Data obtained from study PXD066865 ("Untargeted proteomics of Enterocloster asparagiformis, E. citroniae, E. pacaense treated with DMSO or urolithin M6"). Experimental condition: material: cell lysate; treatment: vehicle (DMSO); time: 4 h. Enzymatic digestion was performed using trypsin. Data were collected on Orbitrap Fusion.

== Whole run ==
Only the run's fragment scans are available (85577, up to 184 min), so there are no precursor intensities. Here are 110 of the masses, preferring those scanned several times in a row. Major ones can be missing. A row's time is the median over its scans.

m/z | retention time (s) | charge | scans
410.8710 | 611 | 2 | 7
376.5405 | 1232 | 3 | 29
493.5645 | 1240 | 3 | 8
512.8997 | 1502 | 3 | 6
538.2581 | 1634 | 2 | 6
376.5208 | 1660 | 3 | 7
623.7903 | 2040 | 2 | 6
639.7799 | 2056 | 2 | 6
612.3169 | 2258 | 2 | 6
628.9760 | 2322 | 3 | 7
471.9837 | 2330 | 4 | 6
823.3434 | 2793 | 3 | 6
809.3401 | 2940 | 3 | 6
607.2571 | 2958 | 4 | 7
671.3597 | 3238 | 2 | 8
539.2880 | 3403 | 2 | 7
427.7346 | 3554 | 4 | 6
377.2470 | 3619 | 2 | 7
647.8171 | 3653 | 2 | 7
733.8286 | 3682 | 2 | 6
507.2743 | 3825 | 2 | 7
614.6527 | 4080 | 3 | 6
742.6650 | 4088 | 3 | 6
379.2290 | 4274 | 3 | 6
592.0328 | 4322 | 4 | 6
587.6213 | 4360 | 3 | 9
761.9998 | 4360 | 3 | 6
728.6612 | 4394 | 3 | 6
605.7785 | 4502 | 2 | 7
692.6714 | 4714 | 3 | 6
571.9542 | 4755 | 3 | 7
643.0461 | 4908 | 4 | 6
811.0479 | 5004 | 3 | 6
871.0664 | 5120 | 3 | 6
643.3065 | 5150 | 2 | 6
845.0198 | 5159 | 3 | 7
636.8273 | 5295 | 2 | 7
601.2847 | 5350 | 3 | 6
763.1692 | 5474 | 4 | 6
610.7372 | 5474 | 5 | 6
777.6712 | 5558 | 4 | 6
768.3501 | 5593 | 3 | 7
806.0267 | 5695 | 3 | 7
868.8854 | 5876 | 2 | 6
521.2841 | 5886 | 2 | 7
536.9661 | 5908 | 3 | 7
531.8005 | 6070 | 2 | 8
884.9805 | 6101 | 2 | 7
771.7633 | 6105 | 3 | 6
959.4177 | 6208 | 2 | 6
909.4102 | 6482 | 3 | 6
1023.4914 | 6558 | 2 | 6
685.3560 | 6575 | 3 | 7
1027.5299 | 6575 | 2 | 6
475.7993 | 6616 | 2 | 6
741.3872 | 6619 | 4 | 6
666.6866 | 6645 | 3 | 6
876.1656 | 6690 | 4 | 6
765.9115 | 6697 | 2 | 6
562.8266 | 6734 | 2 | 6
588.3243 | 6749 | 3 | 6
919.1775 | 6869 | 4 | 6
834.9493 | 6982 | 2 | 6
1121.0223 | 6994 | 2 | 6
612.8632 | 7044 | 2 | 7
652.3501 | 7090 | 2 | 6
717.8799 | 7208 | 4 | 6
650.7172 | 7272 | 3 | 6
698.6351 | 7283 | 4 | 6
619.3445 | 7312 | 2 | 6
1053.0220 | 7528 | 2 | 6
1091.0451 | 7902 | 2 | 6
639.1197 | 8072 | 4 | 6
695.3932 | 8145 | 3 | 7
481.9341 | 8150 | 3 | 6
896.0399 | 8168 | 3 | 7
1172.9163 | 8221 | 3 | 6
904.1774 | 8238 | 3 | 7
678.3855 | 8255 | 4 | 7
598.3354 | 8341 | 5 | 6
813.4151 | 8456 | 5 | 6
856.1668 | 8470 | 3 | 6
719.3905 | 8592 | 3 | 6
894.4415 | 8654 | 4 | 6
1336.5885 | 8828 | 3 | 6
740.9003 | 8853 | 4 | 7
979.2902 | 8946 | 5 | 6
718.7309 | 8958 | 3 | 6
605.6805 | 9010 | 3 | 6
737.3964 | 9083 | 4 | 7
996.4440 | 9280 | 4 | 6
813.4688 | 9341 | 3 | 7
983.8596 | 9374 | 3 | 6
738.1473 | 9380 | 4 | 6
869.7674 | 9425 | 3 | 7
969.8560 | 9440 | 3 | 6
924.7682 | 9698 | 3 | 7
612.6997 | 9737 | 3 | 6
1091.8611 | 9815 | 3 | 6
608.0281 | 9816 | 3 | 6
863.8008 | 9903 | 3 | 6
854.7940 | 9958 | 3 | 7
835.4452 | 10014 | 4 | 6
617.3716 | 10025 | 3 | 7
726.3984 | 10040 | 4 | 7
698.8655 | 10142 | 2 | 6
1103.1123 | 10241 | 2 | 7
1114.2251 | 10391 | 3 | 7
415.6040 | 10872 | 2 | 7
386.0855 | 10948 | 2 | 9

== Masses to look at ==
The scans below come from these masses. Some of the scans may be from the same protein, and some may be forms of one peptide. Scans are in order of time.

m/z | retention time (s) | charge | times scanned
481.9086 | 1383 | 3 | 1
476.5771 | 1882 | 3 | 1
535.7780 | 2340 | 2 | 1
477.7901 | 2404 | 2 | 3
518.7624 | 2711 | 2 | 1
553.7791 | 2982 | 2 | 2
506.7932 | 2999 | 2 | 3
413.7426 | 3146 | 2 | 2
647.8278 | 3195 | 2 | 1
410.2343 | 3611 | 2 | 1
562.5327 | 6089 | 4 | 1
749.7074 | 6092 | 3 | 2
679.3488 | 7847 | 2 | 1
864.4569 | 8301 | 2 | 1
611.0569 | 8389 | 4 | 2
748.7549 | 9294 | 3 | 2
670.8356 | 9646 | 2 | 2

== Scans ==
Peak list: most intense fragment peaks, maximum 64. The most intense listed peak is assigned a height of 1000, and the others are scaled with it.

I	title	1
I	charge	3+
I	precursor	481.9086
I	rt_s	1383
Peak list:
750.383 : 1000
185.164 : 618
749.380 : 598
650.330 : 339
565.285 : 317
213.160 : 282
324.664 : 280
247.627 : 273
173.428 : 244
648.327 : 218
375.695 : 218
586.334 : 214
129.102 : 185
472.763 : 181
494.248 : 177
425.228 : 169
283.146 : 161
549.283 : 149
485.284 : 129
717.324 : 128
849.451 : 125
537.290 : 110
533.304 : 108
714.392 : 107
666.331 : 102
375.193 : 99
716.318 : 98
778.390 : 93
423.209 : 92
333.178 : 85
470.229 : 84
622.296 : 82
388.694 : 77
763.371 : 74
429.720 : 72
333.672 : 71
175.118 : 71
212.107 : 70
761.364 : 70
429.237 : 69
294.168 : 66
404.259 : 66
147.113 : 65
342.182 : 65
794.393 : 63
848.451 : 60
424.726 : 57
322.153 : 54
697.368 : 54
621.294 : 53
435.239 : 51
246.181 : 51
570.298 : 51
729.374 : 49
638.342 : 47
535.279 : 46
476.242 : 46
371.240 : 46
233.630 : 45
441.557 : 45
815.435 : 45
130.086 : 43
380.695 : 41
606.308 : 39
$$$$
Proposed sequence: RHEAATQTNIM[+15.9949]R (confident, 99%)
Fragment annotation: y1 175.118, y2 322.153, y3 435.239, y4 549.283, y5 650.330, y6 778.390, b2 294.168, b3 423.209, b3 2+ 212.107, b4 494.248, b4 2+ 247.627, b5 565.285, b5 2+ 283.146, b6 666.331, b6 2+ 333.672, b7 794.393, y3-CH4SO 371.240, y4-CH4SO 485.284, y5-CH4SO 586.334, y6-CH4SO 714.392, y6-NH3 761.364, y6-H2O 2+ 380.695, y7-CH4SO 815.435, b6-H2O 648.327, b6-H2O 2+ 324.664, b7-H2O 2+ 388.694, a5 537.290, a6 638.342
Probable co-eluting peptide: IVTDETRK, charge 2, m/z 481.27; its peaks: y1 147.113, b2 213.160, y3 404.259, b4 429.237, y4 533.304, y6 749.380, y7 848.451

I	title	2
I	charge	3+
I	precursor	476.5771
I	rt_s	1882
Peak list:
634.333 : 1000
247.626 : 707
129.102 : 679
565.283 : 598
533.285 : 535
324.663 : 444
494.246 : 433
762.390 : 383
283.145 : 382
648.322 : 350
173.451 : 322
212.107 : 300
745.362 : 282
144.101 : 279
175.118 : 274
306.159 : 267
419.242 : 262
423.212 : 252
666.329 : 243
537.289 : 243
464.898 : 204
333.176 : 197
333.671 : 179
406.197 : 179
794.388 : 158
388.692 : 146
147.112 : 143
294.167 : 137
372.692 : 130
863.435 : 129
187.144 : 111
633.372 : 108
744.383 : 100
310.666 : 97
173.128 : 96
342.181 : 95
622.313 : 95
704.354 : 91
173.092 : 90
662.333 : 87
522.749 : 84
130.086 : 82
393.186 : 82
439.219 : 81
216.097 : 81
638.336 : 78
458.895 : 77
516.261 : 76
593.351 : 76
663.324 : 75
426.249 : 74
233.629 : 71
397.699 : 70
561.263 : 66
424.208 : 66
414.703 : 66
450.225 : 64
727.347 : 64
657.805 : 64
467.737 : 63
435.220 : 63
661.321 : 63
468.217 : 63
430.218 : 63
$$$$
Compared with scan 1, the neutral mass is about 15.99 Da lighter. Recurring here: scan 1's b4, b4 2+, b5, b5 2+, b6, b6 2+, b7 and y1. Shifted by that mass: that scan's y2 to 306.159, y3 to 419.242, y4 to 533.285, y5 to 634.333, y6 to 762.390.
Proposed sequence: RHEAATQTNIMR (confident, 99%)
Fragment annotation: y1 175.118, y2 306.159, y3 419.242, y4 533.285, y5 634.333, y6 762.390, y7 863.435, y8 2+ 467.737, b2 294.167, b3 423.212, b3 2+ 212.107, b4 494.246, b4 2+ 247.626, b5 565.283, b5 2+ 283.145, b6 666.329, b6 2+ 333.671, b7 794.388, b7 2+ 397.699, y4-NH3 516.261, y6-H2O 744.383, y6-NH3 745.362, y6-H2O 2+ 372.692, b6-H2O 648.322, b6-H2O 2+ 324.663, b7-H2O 2+ 388.692, b8-H2O 2+ 439.219, a5 537.289, a6 638.336, int. AT 173.092, int. TN 216.097

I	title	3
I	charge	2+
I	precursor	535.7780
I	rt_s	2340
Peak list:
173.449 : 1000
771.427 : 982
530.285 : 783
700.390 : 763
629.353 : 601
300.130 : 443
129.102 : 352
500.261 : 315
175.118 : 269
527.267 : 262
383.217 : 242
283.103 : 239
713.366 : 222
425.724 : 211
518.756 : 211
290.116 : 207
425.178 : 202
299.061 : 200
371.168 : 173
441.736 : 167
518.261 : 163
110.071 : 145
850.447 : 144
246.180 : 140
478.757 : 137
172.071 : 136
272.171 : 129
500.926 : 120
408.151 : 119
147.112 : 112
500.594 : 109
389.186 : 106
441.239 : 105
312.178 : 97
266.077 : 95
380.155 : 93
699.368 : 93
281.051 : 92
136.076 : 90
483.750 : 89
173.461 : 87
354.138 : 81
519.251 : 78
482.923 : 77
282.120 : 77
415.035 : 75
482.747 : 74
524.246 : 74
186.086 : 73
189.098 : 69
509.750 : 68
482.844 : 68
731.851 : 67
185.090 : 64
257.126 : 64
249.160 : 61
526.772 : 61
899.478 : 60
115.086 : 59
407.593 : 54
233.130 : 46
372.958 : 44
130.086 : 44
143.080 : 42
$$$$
Proposed sequence: NGQAAVFAHR (confident, 99%)
Fragment annotation: y1 175.118, y2 312.178, y3 383.217, y4 530.285, y5 629.353, y6 700.390, y7 771.427, y8 899.478, y9 2+ 478.757, b2 172.071, b3 300.130, b4 371.168, y8-NH3 2+ 441.736, b3-H2O 282.120, b3-NH3 283.103, b4-NH3 354.138, b5-NH3 425.178, b6-NH3 524.246, p-H2O 2+ 526.772, p-NH3 2+ 527.267, int. AA-CO 115.086, int. AA 143.080, int. GQ 186.086, int. GQA 257.126, imm. H 110.071

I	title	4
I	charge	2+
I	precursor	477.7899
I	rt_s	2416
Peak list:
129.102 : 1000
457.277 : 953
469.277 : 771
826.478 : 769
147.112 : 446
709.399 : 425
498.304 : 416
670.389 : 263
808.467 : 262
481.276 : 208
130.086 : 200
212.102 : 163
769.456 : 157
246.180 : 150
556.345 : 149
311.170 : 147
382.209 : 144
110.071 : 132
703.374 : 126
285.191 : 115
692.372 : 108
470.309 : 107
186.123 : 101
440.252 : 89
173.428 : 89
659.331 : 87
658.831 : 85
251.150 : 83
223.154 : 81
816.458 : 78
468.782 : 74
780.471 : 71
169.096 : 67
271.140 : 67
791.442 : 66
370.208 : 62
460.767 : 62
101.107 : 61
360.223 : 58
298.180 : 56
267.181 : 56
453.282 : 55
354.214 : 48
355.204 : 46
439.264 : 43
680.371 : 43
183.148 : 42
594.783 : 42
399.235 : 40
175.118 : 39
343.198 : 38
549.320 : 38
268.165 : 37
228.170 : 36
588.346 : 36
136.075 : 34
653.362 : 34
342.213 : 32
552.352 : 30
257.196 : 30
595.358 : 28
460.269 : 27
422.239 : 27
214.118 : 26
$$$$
Proposed sequence: KGVNVPNVK (confident, 99%)
Fragment annotation: y1 147.112, y2 246.180, y3 360.223, y4 457.277, y5 556.345, y6 670.389, y7 769.456, y8 826.478, b2 186.123, b3 285.191, b4 399.235, b5 498.304, b6 595.358, b6 2+ 298.180, b7 709.399, b7 2+ 355.204, b8 808.467, y1-H2O 129.102, y1-NH3 130.086, y2-H2O 228.170, y3-H2O 342.213, y3-NH3 343.198, y4-H2O 439.264, y4-NH3 440.252, y6-NH3 653.362, b2-NH3 169.096, b3-H2O 267.181, b3-NH3 268.165, b4-NH3 382.209, b5-NH3 481.276, b7-NH3 692.372, b8-NH3 791.442, a1 101.107, a3 257.196, a5 470.309, a8 780.471, p-H2O 2+ 468.782, p-NH3 2+ 469.277, int. PN 212.102, int. VN 214.118, int. GVN 271.140, int. NVP 311.170, int. GVNV 370.208

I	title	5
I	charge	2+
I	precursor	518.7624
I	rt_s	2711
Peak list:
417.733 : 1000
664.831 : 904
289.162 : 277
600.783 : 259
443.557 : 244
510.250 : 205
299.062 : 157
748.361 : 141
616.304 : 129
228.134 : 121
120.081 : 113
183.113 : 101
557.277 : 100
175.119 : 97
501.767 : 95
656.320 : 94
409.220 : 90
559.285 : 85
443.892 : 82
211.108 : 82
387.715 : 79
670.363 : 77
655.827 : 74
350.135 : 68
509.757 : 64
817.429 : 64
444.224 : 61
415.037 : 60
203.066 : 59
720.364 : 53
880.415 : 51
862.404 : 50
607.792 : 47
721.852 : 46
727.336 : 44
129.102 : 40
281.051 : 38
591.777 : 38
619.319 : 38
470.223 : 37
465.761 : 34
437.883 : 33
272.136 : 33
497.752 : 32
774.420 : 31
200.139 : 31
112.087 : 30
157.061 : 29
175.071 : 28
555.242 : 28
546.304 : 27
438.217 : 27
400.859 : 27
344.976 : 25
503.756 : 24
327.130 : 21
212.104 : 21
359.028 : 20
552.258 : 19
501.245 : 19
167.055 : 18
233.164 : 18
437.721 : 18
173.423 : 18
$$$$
Proposed sequence: SDFLRENR (likely, 70%)
Fragment annotation: y1 175.119, y2 289.162, y6 2+ 417.733, b2 203.066, b3 350.135, b5 619.319, b6 748.361, b7 862.404, y2-NH3 272.136, y4-NH3 557.277, y5-NH3 670.363, y6-NH3 817.429, y6-NH3 2+ 409.220, a2 175.071, a6 720.364, p-H2O 2+ 509.757, p-NH3 2+ 510.250, int. FLRE 546.304, imm. R-NH3 112.087, imm. F 120.081

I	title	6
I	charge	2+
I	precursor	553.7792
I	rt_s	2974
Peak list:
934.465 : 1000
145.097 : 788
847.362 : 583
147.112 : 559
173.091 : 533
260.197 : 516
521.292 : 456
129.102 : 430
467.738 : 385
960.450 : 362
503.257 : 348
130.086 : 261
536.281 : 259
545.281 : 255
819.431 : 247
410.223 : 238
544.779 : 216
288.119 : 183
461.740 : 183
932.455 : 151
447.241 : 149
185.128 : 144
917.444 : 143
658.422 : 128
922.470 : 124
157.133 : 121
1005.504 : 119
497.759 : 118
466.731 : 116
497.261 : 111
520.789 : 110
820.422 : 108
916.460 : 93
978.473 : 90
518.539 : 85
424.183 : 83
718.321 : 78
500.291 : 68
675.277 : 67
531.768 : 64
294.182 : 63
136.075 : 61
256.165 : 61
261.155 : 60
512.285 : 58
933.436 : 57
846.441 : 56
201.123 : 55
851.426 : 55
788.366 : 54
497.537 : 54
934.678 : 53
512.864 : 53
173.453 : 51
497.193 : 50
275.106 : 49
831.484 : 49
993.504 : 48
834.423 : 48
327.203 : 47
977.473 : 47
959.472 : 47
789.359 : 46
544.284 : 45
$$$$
Proposed sequence: TADC[+58.0055]IREIK (probable, 90%)
Fragment annotation: y1 147.112, y2 260.197, y5 658.422, y6 819.431, y6 2+ 410.223, y7 934.465, y7 2+ 467.738, y8 1005.504, y8 2+ 503.257, b2 173.091, b3 288.119, b6 718.321, b7 847.362, b7 2+ 424.183, b8 960.450, y1-H2O 129.102, y1-NH3 130.086, y7-H2O 916.460, y7-NH3 917.444, a2 145.097, a8 932.455, p-H2O 2+ 544.779, int. C[+58.0055]I 275.106, p-H2O 2+ 13C 545.281

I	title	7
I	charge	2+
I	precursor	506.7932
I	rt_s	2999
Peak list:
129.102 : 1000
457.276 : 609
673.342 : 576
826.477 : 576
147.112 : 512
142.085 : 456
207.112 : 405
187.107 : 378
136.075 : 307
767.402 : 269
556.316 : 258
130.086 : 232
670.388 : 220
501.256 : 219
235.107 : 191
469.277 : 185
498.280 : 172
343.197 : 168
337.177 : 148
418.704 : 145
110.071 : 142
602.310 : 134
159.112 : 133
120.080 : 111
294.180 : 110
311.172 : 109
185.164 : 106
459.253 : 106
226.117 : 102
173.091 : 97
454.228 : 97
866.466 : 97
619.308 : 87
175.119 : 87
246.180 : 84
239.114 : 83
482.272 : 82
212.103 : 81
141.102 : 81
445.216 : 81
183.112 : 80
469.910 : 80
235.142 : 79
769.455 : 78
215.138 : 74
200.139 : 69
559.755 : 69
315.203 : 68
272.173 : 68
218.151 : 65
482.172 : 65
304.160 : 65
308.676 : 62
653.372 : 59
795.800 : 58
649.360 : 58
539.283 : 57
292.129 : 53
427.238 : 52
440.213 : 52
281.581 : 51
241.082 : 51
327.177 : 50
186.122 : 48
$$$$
Against scan 4, the neutral mass is about 58.01 Da heavier. Shared peaks include that scan's y1, y2, y4, y6, y7 and y8. Shifted by that mass: scan 4's b3 to 343.197, b5 to 556.316, b6 to 653.372, b7 to 767.402, b8 to 866.466.
Proposed sequence: K[+58.0055]GVNVPNVK (likely, 75%)
Fragment annotation: y1 147.112, y2 246.180, y4 457.276, y6 670.388, y7 769.455, y8 826.477, b3 343.197, b5 556.316, b6 653.372, b7 767.402, b8 866.466, y1-H2O 129.102, y1-NH3 130.086, b2-H2O 226.117, b4-NH3 440.213, b5-NH3 539.283, a1 159.112, a3 315.203, p-NH3 2+ 498.280, int. NVP 311.172

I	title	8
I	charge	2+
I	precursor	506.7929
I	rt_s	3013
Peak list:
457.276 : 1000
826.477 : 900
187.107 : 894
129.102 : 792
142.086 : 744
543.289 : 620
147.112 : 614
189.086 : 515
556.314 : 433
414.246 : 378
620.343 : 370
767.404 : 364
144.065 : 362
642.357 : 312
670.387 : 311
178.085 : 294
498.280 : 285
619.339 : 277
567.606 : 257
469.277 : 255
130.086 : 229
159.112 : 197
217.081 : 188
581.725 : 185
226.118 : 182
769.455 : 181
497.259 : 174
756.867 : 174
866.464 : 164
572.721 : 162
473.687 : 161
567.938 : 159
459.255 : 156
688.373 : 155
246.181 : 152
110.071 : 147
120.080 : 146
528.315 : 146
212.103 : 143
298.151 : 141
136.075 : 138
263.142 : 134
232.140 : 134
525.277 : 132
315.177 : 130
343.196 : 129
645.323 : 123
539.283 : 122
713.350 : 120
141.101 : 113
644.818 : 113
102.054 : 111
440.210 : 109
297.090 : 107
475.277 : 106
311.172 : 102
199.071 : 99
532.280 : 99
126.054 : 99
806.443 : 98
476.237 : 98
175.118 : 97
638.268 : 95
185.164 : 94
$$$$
Compared with scan 4, this peptide measures about 58.01 Da heavier. Recurring here: scan 4's y1, y2, y4, y6, y7 and y8. Moved by the same mass: that scan's b3 to 343.196, b7 to 767.404, b8 to 866.464.
Proposed sequence: K[+58.0055]GVNVPNVK (likely, 75%)
Fragment annotation: y1 147.112, y2 246.181, y4 457.276, y6 670.387, y7 769.455, y8 826.477, b3 343.196, b7 767.404, b8 866.464, y1-H2O 129.102, y1-NH3 130.086, b2-H2O 226.118, b4-NH3 440.210, b5-NH3 539.283, a1 159.112, p-NH3 2+ 498.280, int. NVP 311.172

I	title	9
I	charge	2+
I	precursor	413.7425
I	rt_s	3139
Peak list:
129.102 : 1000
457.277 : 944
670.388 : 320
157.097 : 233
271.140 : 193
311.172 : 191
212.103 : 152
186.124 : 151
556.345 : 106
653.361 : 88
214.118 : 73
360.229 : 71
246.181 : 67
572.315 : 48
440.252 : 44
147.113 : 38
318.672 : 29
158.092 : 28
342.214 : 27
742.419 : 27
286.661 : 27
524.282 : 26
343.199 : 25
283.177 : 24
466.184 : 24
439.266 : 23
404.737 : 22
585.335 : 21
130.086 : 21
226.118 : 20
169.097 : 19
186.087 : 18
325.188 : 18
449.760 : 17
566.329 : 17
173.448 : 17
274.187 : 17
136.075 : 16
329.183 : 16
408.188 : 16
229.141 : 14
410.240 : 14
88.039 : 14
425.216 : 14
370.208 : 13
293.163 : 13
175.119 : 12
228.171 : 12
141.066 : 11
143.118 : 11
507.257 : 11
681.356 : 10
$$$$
Against scan 4, this peptide measures about 128.09 Da lighter. The peaks in common include scan 4's y1, y2, y4, y5 and y6. Shifted by that mass: that scan's b3 to 157.097 (b2 here), b4 to 271.140 (b3 here), b5 to 370.208 (b4 here).
Proposed sequence: GVNVPNVK (confident, 99%)
Fragment annotation: y1 147.113, y2 246.181, y4 457.277, y4 2+ 229.141, y5 556.345, y6 670.388, b2 157.097, b3 271.140, b4 370.208, y1-NH3 130.086, y2-H2O 228.171, y3-H2O 342.214, y3-NH3 343.199, y4-H2O 439.266, y4-NH3 440.252, y6-NH3 653.361, a2 129.102, p-H2O 2+ 404.737, int. VN-CO 186.124, int. PN 212.103, int. VN 214.118, int. NVP 311.172, int. VNVP 410.240, int. NVPN 425.216

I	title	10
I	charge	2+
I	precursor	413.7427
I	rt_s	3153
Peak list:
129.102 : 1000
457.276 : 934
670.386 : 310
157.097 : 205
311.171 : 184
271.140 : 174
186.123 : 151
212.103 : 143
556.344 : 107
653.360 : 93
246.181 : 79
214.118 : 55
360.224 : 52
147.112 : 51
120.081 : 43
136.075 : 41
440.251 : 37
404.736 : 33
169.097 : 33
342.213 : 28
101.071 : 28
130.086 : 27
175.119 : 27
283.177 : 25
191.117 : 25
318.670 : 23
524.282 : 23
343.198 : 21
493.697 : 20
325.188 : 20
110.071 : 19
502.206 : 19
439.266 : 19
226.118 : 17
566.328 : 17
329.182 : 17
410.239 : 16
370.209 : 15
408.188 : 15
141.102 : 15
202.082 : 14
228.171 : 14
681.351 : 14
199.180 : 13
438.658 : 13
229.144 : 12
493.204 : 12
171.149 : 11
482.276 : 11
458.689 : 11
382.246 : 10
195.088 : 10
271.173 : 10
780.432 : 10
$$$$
Same precursor as scan 9 and at about the same time. The peaks in common include that scan's b3, b4, y1, y2, y4, y4 2+, y5 and y6.
Proposed sequence: GVNVPNVK (confident, 99%)
Fragment annotation: y1 147.112, y2 246.181, y3 360.224, y4 457.276, y4 2+ 229.144, y5 556.344, y6 670.386, b2 157.097, b3 271.140, b4 370.209, y1-NH3 130.086, y2-H2O 228.171, y3-H2O 342.213, y3-NH3 343.198, y4-H2O 439.266, y4-NH3 440.251, y6-NH3 653.360, a2 129.102, p-H2O 2+ 404.736, int. VN-CO 186.123, int. PN 212.103, int. VN 214.118, int. NVP 311.171, int. VNVP 410.239

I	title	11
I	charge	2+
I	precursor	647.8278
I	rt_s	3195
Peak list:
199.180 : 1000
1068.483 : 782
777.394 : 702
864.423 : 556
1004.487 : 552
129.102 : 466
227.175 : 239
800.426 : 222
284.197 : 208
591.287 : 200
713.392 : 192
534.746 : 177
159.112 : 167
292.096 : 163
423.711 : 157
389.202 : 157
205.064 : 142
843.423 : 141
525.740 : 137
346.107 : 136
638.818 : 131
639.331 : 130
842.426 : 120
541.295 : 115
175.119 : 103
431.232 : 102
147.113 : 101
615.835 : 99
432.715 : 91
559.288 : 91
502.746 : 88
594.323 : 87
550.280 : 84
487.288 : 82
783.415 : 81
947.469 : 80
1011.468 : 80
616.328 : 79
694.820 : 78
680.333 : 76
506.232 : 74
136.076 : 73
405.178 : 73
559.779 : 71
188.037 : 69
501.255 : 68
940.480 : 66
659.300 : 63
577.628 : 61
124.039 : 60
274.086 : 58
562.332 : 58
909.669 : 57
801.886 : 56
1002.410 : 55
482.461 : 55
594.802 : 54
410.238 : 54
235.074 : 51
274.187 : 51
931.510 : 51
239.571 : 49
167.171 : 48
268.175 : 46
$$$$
Proposed sequence: IIGM[+15.9949]SPSM[+15.9949]ATVR (confident, 99%)
Fragment annotation: y1 175.119, y2 274.187, y6 680.333, y7 777.394, y7 2+ 389.202, y8 864.423, y8 2+ 432.715, y9 1011.468, y9 2+ 506.232, y10 1068.483, y10 2+ 534.746, y11 2+ 591.287, b2 227.175, b3 284.197, b4 431.232, y7-CH4SO 713.392, y8-CH4SO 800.426, y8-H2O 2+ 423.711, y10-CH4SO 1004.487, y10-CH4SO 2+ 502.746, y10-H2O 2+ 525.740, y11-CH4SO 2+ 559.288, a2 199.180, p-H2O 2+ 638.818, int. GM[+15.9949] 205.064, int. M[+15.9949]S 235.074, int. GM[+15.9949]S-H2O 274.086, int. GM[+15.9949]S 292.096, int. IGM[+15.9949]S 405.178

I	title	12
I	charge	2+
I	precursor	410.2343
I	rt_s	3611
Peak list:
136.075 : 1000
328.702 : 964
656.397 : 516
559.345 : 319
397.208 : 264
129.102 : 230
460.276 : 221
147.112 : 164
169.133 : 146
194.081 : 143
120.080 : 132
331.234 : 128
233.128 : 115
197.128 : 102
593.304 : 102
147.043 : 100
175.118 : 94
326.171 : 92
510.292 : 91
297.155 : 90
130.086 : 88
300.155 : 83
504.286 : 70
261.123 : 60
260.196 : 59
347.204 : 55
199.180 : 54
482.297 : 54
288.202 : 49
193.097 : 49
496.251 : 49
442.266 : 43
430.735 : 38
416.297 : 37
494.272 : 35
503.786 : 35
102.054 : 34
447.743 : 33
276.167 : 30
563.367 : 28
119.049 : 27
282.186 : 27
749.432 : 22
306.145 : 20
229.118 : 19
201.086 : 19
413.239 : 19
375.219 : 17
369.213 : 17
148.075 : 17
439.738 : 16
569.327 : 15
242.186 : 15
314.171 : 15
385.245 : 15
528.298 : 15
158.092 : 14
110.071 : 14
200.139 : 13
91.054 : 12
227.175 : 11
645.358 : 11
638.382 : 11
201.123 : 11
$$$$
Proposed sequence: YPVEALK (confident, 99%)
Fragment annotation: y1 147.112, y2 260.196, y3 331.234, y4 460.276, y5 559.345, y6 656.397, y6 2+ 328.702, b2 261.123, y1-H2O 129.102, y1-NH3 130.086, y2-H2O 242.186, y4-H2O 442.266, y6-H2O 638.382, a2 233.128, int. PV-CO 169.133, int. PV 197.128, int. EA 201.086, int. VE-CO 201.123, int. VE 229.118, int. VEA 300.155, int. EAL 314.171, int. PVE 326.171, int. PVEA 397.208, int. VEAL 413.239, int. PVEAL 510.292, imm. E 102.054, imm. Y 136.075

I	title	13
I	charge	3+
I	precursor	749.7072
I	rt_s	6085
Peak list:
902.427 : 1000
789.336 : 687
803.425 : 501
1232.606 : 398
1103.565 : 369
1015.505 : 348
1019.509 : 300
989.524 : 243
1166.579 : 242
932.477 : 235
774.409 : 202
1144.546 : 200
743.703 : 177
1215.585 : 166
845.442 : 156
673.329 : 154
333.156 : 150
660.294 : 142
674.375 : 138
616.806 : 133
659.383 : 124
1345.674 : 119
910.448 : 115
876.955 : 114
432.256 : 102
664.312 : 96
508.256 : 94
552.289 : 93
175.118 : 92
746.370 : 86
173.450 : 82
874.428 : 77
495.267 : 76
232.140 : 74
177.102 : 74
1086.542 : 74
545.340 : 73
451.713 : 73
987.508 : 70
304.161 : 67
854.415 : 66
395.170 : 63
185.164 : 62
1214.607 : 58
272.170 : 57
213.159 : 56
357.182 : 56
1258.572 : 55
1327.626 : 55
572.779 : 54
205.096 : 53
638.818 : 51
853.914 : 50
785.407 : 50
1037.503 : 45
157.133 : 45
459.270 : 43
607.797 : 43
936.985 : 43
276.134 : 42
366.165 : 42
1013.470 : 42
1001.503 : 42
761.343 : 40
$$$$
Proposed sequence: RAESTDELIENSVEELKER (confident, 99%)
Fragment annotation: y1 175.118, y2 304.161, y3 432.256, y4 545.340, y5 674.375, y6 803.425, y8 989.524, y8 2+ 495.267, y9 1103.565, y9 2+ 552.289, y10 1232.606, y10 2+ 616.806, b6 660.294, b7 789.336, b7 2+ 395.170, b8 902.427, b8 2+ 451.713, b9 1015.505, b9 2+ 508.256, b10 1144.546, b10 2+ 572.779, y6-H2O 785.407, y9-NH3 1086.542, y10-H2O 1214.607, y10-NH3 1215.585, y10-H2O 2+ 607.797, y18-NH3 2+ 1037.503, b12-H2O 1327.626, b12-H2O 2+ 664.312, a7 761.343, a8 874.428, a9 987.508, p-H2O 3+ 743.703

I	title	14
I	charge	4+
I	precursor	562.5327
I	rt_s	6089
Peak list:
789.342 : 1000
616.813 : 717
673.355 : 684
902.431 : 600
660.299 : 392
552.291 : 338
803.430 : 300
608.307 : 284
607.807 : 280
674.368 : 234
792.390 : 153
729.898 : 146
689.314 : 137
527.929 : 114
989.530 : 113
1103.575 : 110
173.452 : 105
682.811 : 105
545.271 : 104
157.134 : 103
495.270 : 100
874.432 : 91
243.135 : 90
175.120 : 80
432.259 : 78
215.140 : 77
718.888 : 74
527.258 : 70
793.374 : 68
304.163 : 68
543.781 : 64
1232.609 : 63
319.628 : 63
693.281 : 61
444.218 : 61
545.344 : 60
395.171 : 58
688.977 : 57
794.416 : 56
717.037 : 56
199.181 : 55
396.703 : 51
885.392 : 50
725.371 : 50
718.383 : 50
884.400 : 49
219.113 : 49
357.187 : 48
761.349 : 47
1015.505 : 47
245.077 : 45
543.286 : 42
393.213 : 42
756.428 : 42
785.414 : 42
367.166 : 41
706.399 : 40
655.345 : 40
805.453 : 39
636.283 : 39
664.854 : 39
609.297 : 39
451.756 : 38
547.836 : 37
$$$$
The same neutral mass as scan 13, in a different charge state and at about the same time. Recurring here: scan 13's y4, y6, y8, y8 2+, y9, y9 2+, y10 and y10 2+.
Proposed sequence: RAESTDELIENSVEELKER (confident, 99%)
Fragment annotation: y1 175.120, y2 304.163, y3 432.259, y4 545.344, y6 803.430, y7 2+ 451.756, y8 989.530, y8 2+ 495.270, y9 1103.575, y9 2+ 552.291, y10 1232.609, y10 2+ 616.813, y11 2+ 673.355, y12 2+ 729.898, y13 2+ 794.416, b3 357.187, b4 444.218, b5 545.271, b6 660.299, b7 789.342, b7 2+ 395.171, b8 902.431, b9 1015.505, y6-H2O 785.414, y6-H2O 2+ 393.213, y9-H2O 2+ 543.286, y9-NH3 2+ 543.781, y10-H2O 2+ 607.807, b5-H2O 527.258, b8-NH3 885.392, a7 761.349, a8 874.432, int. EL-CO 215.140, int. EL 243.135, int. DE 245.077, y10-H2O 2+ 13C 608.307

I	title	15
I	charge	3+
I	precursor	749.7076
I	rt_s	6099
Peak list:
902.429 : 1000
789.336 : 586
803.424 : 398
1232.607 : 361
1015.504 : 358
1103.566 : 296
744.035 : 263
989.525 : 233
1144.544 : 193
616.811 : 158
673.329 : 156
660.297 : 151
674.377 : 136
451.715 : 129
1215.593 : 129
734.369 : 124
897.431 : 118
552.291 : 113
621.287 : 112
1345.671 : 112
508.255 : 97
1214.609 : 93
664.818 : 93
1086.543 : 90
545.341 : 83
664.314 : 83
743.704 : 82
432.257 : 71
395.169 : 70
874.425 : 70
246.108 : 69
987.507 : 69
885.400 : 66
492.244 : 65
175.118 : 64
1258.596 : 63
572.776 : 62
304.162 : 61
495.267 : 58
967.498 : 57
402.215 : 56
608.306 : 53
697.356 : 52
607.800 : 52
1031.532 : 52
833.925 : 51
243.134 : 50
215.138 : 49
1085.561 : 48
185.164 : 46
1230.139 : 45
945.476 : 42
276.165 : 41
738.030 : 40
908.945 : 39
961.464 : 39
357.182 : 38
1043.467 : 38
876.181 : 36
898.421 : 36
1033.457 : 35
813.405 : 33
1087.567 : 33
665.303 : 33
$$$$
Same neutral mass as scan 14, in a different charge state and at about the same time. The peaks in common include that scan's y4, y6, y8, y8 2+, y9, y9 2+, y10 and y10 2+.
Proposed sequence: RAESTDELIENSVEELKER (confident, 99%)
Fragment annotation: y1 175.118, y2 304.162, y3 432.257, y4 545.341, y5 674.377, y6 803.424, y6 2+ 402.215, y8 989.525, y8 2+ 495.267, y9 1103.566, y9 2+ 552.291, y10 1232.607, y10 2+ 616.811, y11 1345.671, b3 357.182, b6 660.297, b7 789.336, b7 2+ 395.169, b8 902.429, b8 2+ 451.715, b9 1015.504, b9 2+ 508.255, b10 1144.544, b10 2+ 572.776, b11 1258.596, y9-H2O 1085.561, y9-NH3 1086.543, y10-H2O 1214.609, y10-NH3 1215.593, y10-H2O 2+ 607.800, y10-NH3 2+ 608.306, b8-NH3 885.400, b11-NH3 2+ 621.287, b12-H2O 2+ 664.314, a8 874.425, a9 987.507, p-H2O 3+ 743.704, p-NH3 3+ 744.035, int. EL-CO 215.138, int. EL 243.134, b12-H2O 2+ 13C 664.818

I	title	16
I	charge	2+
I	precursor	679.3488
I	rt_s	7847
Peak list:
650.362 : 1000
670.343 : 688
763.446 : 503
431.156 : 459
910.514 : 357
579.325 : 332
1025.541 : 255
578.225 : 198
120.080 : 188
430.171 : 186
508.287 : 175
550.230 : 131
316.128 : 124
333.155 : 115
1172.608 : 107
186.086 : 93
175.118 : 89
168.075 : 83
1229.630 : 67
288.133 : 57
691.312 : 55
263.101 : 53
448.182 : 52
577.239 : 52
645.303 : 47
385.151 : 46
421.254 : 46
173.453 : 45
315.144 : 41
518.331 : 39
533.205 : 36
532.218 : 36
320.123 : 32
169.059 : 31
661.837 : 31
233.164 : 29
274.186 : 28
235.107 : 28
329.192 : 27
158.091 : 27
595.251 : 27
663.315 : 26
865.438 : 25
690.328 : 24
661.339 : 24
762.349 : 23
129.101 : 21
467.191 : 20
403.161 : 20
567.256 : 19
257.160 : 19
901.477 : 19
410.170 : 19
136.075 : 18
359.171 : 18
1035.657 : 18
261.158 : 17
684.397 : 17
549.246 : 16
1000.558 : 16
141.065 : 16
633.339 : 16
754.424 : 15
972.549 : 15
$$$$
Proposed sequence: QGFDFIAASFVR (confident, 99%)
Fragment annotation: y1 175.118, y2 274.186, y3 421.254, y4 508.287, y5 579.325, y6 650.362, y7 763.446, y8 910.514, y9 1025.541, y10 1172.608, y11 1229.630, b2 186.086, b3 333.155, b4 448.182, b5 595.251, y2-NH3 257.160, y6-NH3 633.339, b2-H2O 168.075, b2-NH3 169.059, b3-H2O 315.144, b3-NH3 316.128, b4-H2O 430.171, b4-NH3 431.156, b5-H2O 577.239, b5-NH3 578.225, b6-H2O 690.328, b6-NH3 691.312, b7-NH3 762.349, a2 158.091, a5 567.256, p-H2O 2+ 670.343, int. FI-CO 233.164, int. SF 235.107, int. FI 261.158, int. FD 263.101, int. GFD 320.123, int. FDF 410.170, int. GFDF 467.191, imm. F 120.080

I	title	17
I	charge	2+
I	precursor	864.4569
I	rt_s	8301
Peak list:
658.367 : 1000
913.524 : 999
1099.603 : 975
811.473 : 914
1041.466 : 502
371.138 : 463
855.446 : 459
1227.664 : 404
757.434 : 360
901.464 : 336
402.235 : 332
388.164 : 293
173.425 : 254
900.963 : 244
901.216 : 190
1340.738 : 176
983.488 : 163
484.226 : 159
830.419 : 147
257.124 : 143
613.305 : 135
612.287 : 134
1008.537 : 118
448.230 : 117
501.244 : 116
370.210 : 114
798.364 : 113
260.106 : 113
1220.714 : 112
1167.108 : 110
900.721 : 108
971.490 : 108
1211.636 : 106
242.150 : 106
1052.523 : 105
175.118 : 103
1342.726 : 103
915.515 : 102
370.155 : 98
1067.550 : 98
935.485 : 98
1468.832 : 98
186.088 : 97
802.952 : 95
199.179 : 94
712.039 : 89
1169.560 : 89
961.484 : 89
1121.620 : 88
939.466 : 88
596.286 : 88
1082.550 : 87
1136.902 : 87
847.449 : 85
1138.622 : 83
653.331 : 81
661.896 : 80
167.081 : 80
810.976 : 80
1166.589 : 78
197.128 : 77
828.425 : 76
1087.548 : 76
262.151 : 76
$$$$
Proposed sequence: QMQLQWGVVPIWSR (confident, 99%)
Fragment annotation: y1 175.118, y2 262.151, y3 448.230, y5 658.367, y6 757.434, y8 913.524, y9 1099.603, y10 1227.664, y11 1340.738, b2 260.106, b3 388.164, b4 501.244, b3-H2O 370.155, b3-NH3 371.138, b4-NH3 484.226, b5-NH3 612.287, b6-NH3 798.364, b9-H2O 1052.523, p-H2O 2+ 855.446, int. VP 197.128, int. QL 242.150, int. QLQ 370.210

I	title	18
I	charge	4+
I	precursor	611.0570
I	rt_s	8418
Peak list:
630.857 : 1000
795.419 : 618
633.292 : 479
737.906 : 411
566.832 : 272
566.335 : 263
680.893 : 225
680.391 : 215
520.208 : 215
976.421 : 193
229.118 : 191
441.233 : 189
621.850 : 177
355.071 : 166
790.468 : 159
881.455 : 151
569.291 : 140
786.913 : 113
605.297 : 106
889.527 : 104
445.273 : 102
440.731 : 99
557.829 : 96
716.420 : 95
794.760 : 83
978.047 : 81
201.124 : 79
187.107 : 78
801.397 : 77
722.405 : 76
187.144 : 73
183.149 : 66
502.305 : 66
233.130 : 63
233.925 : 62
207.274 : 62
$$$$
Proposed sequence: none found

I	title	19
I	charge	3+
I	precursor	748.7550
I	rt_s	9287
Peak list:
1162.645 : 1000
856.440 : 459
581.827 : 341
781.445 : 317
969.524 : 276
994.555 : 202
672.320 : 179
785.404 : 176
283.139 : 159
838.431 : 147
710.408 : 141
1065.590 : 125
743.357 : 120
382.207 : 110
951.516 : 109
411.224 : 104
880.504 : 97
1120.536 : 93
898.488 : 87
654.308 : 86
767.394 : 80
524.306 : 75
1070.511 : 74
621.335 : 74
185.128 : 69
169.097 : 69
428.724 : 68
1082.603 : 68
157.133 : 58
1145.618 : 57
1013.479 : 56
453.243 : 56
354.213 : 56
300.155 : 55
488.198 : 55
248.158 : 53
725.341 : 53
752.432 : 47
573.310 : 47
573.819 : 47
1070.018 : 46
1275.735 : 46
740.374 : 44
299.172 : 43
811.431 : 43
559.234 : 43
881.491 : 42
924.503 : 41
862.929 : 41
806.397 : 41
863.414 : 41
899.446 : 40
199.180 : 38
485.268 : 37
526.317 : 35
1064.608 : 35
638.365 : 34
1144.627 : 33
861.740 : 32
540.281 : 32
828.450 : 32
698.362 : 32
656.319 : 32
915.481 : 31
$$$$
Proposed sequence: IASGDLDIALIPANVASVLYTK (confident, 98%)
Fragment annotation: y2 248.158, y3 411.224, y4 524.306, y6 710.408, y7 781.445, y8 880.504, y9 994.555, y10 1065.590, y11 1162.645, y11 2+ 581.827, y12 1275.735, y12 2+ 638.365, b2 185.128, b7 672.320, b8 785.404, b9 856.440, b10 969.524, b11 1082.603, y11-H2O 1144.627, y11-NH3 1145.618, y11-NH3 2+ 573.310, b7-H2O 654.308, b8-H2O 767.394, b9-H2O 838.431, b10-H2O 951.516, b11-H2O 1064.608, a2 157.133, a9 828.450, int. PA 169.097, int. PAN 283.139, int. DIA 300.155, int. PANV 382.207, int. PANVA 453.243, int. PANVAS 540.281

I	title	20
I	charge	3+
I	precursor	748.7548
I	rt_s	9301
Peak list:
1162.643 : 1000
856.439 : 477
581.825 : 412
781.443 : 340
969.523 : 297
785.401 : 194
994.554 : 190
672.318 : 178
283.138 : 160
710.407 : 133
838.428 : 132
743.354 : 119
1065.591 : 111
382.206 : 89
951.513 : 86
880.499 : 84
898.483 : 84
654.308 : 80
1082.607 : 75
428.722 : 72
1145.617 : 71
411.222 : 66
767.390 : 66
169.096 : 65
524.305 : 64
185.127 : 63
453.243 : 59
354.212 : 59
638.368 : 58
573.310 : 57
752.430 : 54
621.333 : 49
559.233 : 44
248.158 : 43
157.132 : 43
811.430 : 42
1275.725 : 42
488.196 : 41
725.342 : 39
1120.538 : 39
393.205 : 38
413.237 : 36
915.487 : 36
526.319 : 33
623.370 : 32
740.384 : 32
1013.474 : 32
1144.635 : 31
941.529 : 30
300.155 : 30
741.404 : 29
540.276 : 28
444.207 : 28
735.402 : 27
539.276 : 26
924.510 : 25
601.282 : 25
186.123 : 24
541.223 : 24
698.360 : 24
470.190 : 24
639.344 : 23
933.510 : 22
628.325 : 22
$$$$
The same precursor as scan 19 and at about the same time. Shared peaks include that scan's y6, y7, y9, y10, y11, y11 2+, y12 and y12 2+.
Proposed sequence: IASGDLDIALIPANVASVLYTK (probable, 95%)
Fragment annotation: y2 248.158, y3 411.222, y4 524.305, y5 623.370, y6 710.407, y7 781.443, y9 994.554, y10 1065.591, y11 1162.643, y11 2+ 581.825, y12 1275.725, y12 2+ 638.368, b2 185.127, b5 444.207, b7 672.318, b8 785.401, b9 856.439, b10 969.523, b11 1082.607, y11-H2O 1144.635, y11-NH3 1145.617, y11-NH3 2+ 573.310, b6-H2O 539.276, b7-H2O 654.308, b8-H2O 767.390, b9-H2O 838.428, b10-H2O 951.513, a2 157.132, a10 941.529, int. PA 169.096, int. PAN 283.138, int. DIA 300.155, int. PANV 382.206, int. LDIA 413.237, int. PANVA 453.243, int. PANVAS 540.276

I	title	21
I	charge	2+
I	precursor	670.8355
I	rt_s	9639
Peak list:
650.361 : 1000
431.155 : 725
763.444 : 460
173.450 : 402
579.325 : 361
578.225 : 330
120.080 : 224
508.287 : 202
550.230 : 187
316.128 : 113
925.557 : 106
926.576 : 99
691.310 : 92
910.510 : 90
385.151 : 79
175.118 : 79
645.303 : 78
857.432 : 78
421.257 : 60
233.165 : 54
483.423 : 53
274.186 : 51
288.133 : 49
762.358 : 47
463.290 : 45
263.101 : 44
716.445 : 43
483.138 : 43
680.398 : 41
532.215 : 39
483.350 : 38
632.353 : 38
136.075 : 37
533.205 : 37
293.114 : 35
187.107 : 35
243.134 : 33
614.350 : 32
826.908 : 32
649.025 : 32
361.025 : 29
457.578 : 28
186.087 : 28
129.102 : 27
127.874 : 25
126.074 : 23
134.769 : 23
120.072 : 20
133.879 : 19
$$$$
Relative to scan 16, this peptide measures about 17.03 Da lighter. The peaks in common include scan 16's y1, y2, y3, y4, y5, y6, y7 and y8. Moved by the same mass: scan 16's b3 to 316.128, b4 to 431.155, b5 to 578.225.
Proposed sequence: [-17.0265]-QGFDFIAASFVR (confident, 99%)
Fragment annotation: y1 175.118, y2 274.186, y3 421.257, y4 508.287, y5 579.325, y6 650.361, y7 763.444, y8 910.510, b3 316.128, b4 431.155, b5 578.225, b6 691.310, y6-H2O 632.353, a3 288.133, a5 550.230, int. FD 263.101, imm. F 120.080

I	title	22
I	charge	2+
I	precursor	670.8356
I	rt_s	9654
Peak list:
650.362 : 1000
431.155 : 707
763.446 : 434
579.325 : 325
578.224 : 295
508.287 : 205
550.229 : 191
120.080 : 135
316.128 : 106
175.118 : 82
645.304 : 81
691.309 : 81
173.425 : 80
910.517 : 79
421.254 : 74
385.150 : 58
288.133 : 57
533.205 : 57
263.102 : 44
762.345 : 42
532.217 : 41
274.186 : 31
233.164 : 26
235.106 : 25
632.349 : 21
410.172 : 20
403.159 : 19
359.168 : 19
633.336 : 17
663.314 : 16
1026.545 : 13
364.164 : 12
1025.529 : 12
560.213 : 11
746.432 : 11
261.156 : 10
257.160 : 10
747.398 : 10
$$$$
The same precursor as scan 21 and at about the same time. The peaks in common include that scan's y1, y2, y3, y4, y5, y6, y7 and y8.
Proposed sequence: [-17.0265]-QGFDFIAASFVR (confident, 99%)
Fragment annotation: y1 175.118, y2 274.186, y3 421.254, y4 508.287, y5 579.325, y6 650.362, y7 763.446, y8 910.517, b3 316.128, b4 431.155, b5 578.224, b6 691.309, b7 762.345, y2-NH3 257.160, y6-H2O 632.349, y6-NH3 633.336, b5-H2O 560.213, a3 288.133, a4 403.159, a5 550.229, a6 663.314, int. SF 235.106, int. FD 263.102, int. FDF 410.172, imm. F 120.080

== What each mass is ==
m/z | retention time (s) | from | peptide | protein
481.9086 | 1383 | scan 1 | RHEAATQTNIM[+15.9949]R | pyk
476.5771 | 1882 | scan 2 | RHEAATQTNIMR | pyk
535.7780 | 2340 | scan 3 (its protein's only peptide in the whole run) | NGQAAVFAHR | SPFH domain-containing protein (C0D6C9) (rests on one peptide)
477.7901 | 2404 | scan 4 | KGVNVPNVK | pyk
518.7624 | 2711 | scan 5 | SDFLRENR (uncertain) | SsuA/THI5-like domain-containing protein (C0D6Q0), if the peptide is right
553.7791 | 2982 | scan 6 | TADC[+58.0055]IREIK | pyk
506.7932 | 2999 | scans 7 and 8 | K[+58.0055]GVNVPNVK (uncertain) | pyk, if the peptide is right
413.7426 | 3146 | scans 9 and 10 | GVNVPNVK | pyk
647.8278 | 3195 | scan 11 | IIGM[+15.9949]SPSM[+15.9949]ATVR | pyk
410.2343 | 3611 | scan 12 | YPVEALK | pyk
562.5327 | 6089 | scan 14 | RAESTDELIENSVEELKER | pyk
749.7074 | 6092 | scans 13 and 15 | RAESTDELIENSVEELKER | pyk
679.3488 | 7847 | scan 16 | QGFDFIAASFVR | pyk
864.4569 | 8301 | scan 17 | QMQLQWGVVPIWSR | pyk
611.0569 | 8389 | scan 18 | not assigned | -
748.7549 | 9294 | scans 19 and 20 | IASGDLDIALIPANVASVLYTK | SsuA/THI5-like domain-containing protein (C0D6Q0)
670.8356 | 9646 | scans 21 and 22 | [-17.0265]-QGFDFIAASFVR | pyk

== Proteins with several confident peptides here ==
- Scans 1, 2, 4, 6, 9, 10, 11, 12, 13, 14, 15, 16, 17, 21 and 22: 9 peptides of Pyruvate kinase (pyk, A0ABV1D8B3, Enterocloster hominis). These scans cover residues 155-163, 183-203, 318-324, 397-441 and 462-473 of its 478 residues. Scans 7 and 8 may belong here too.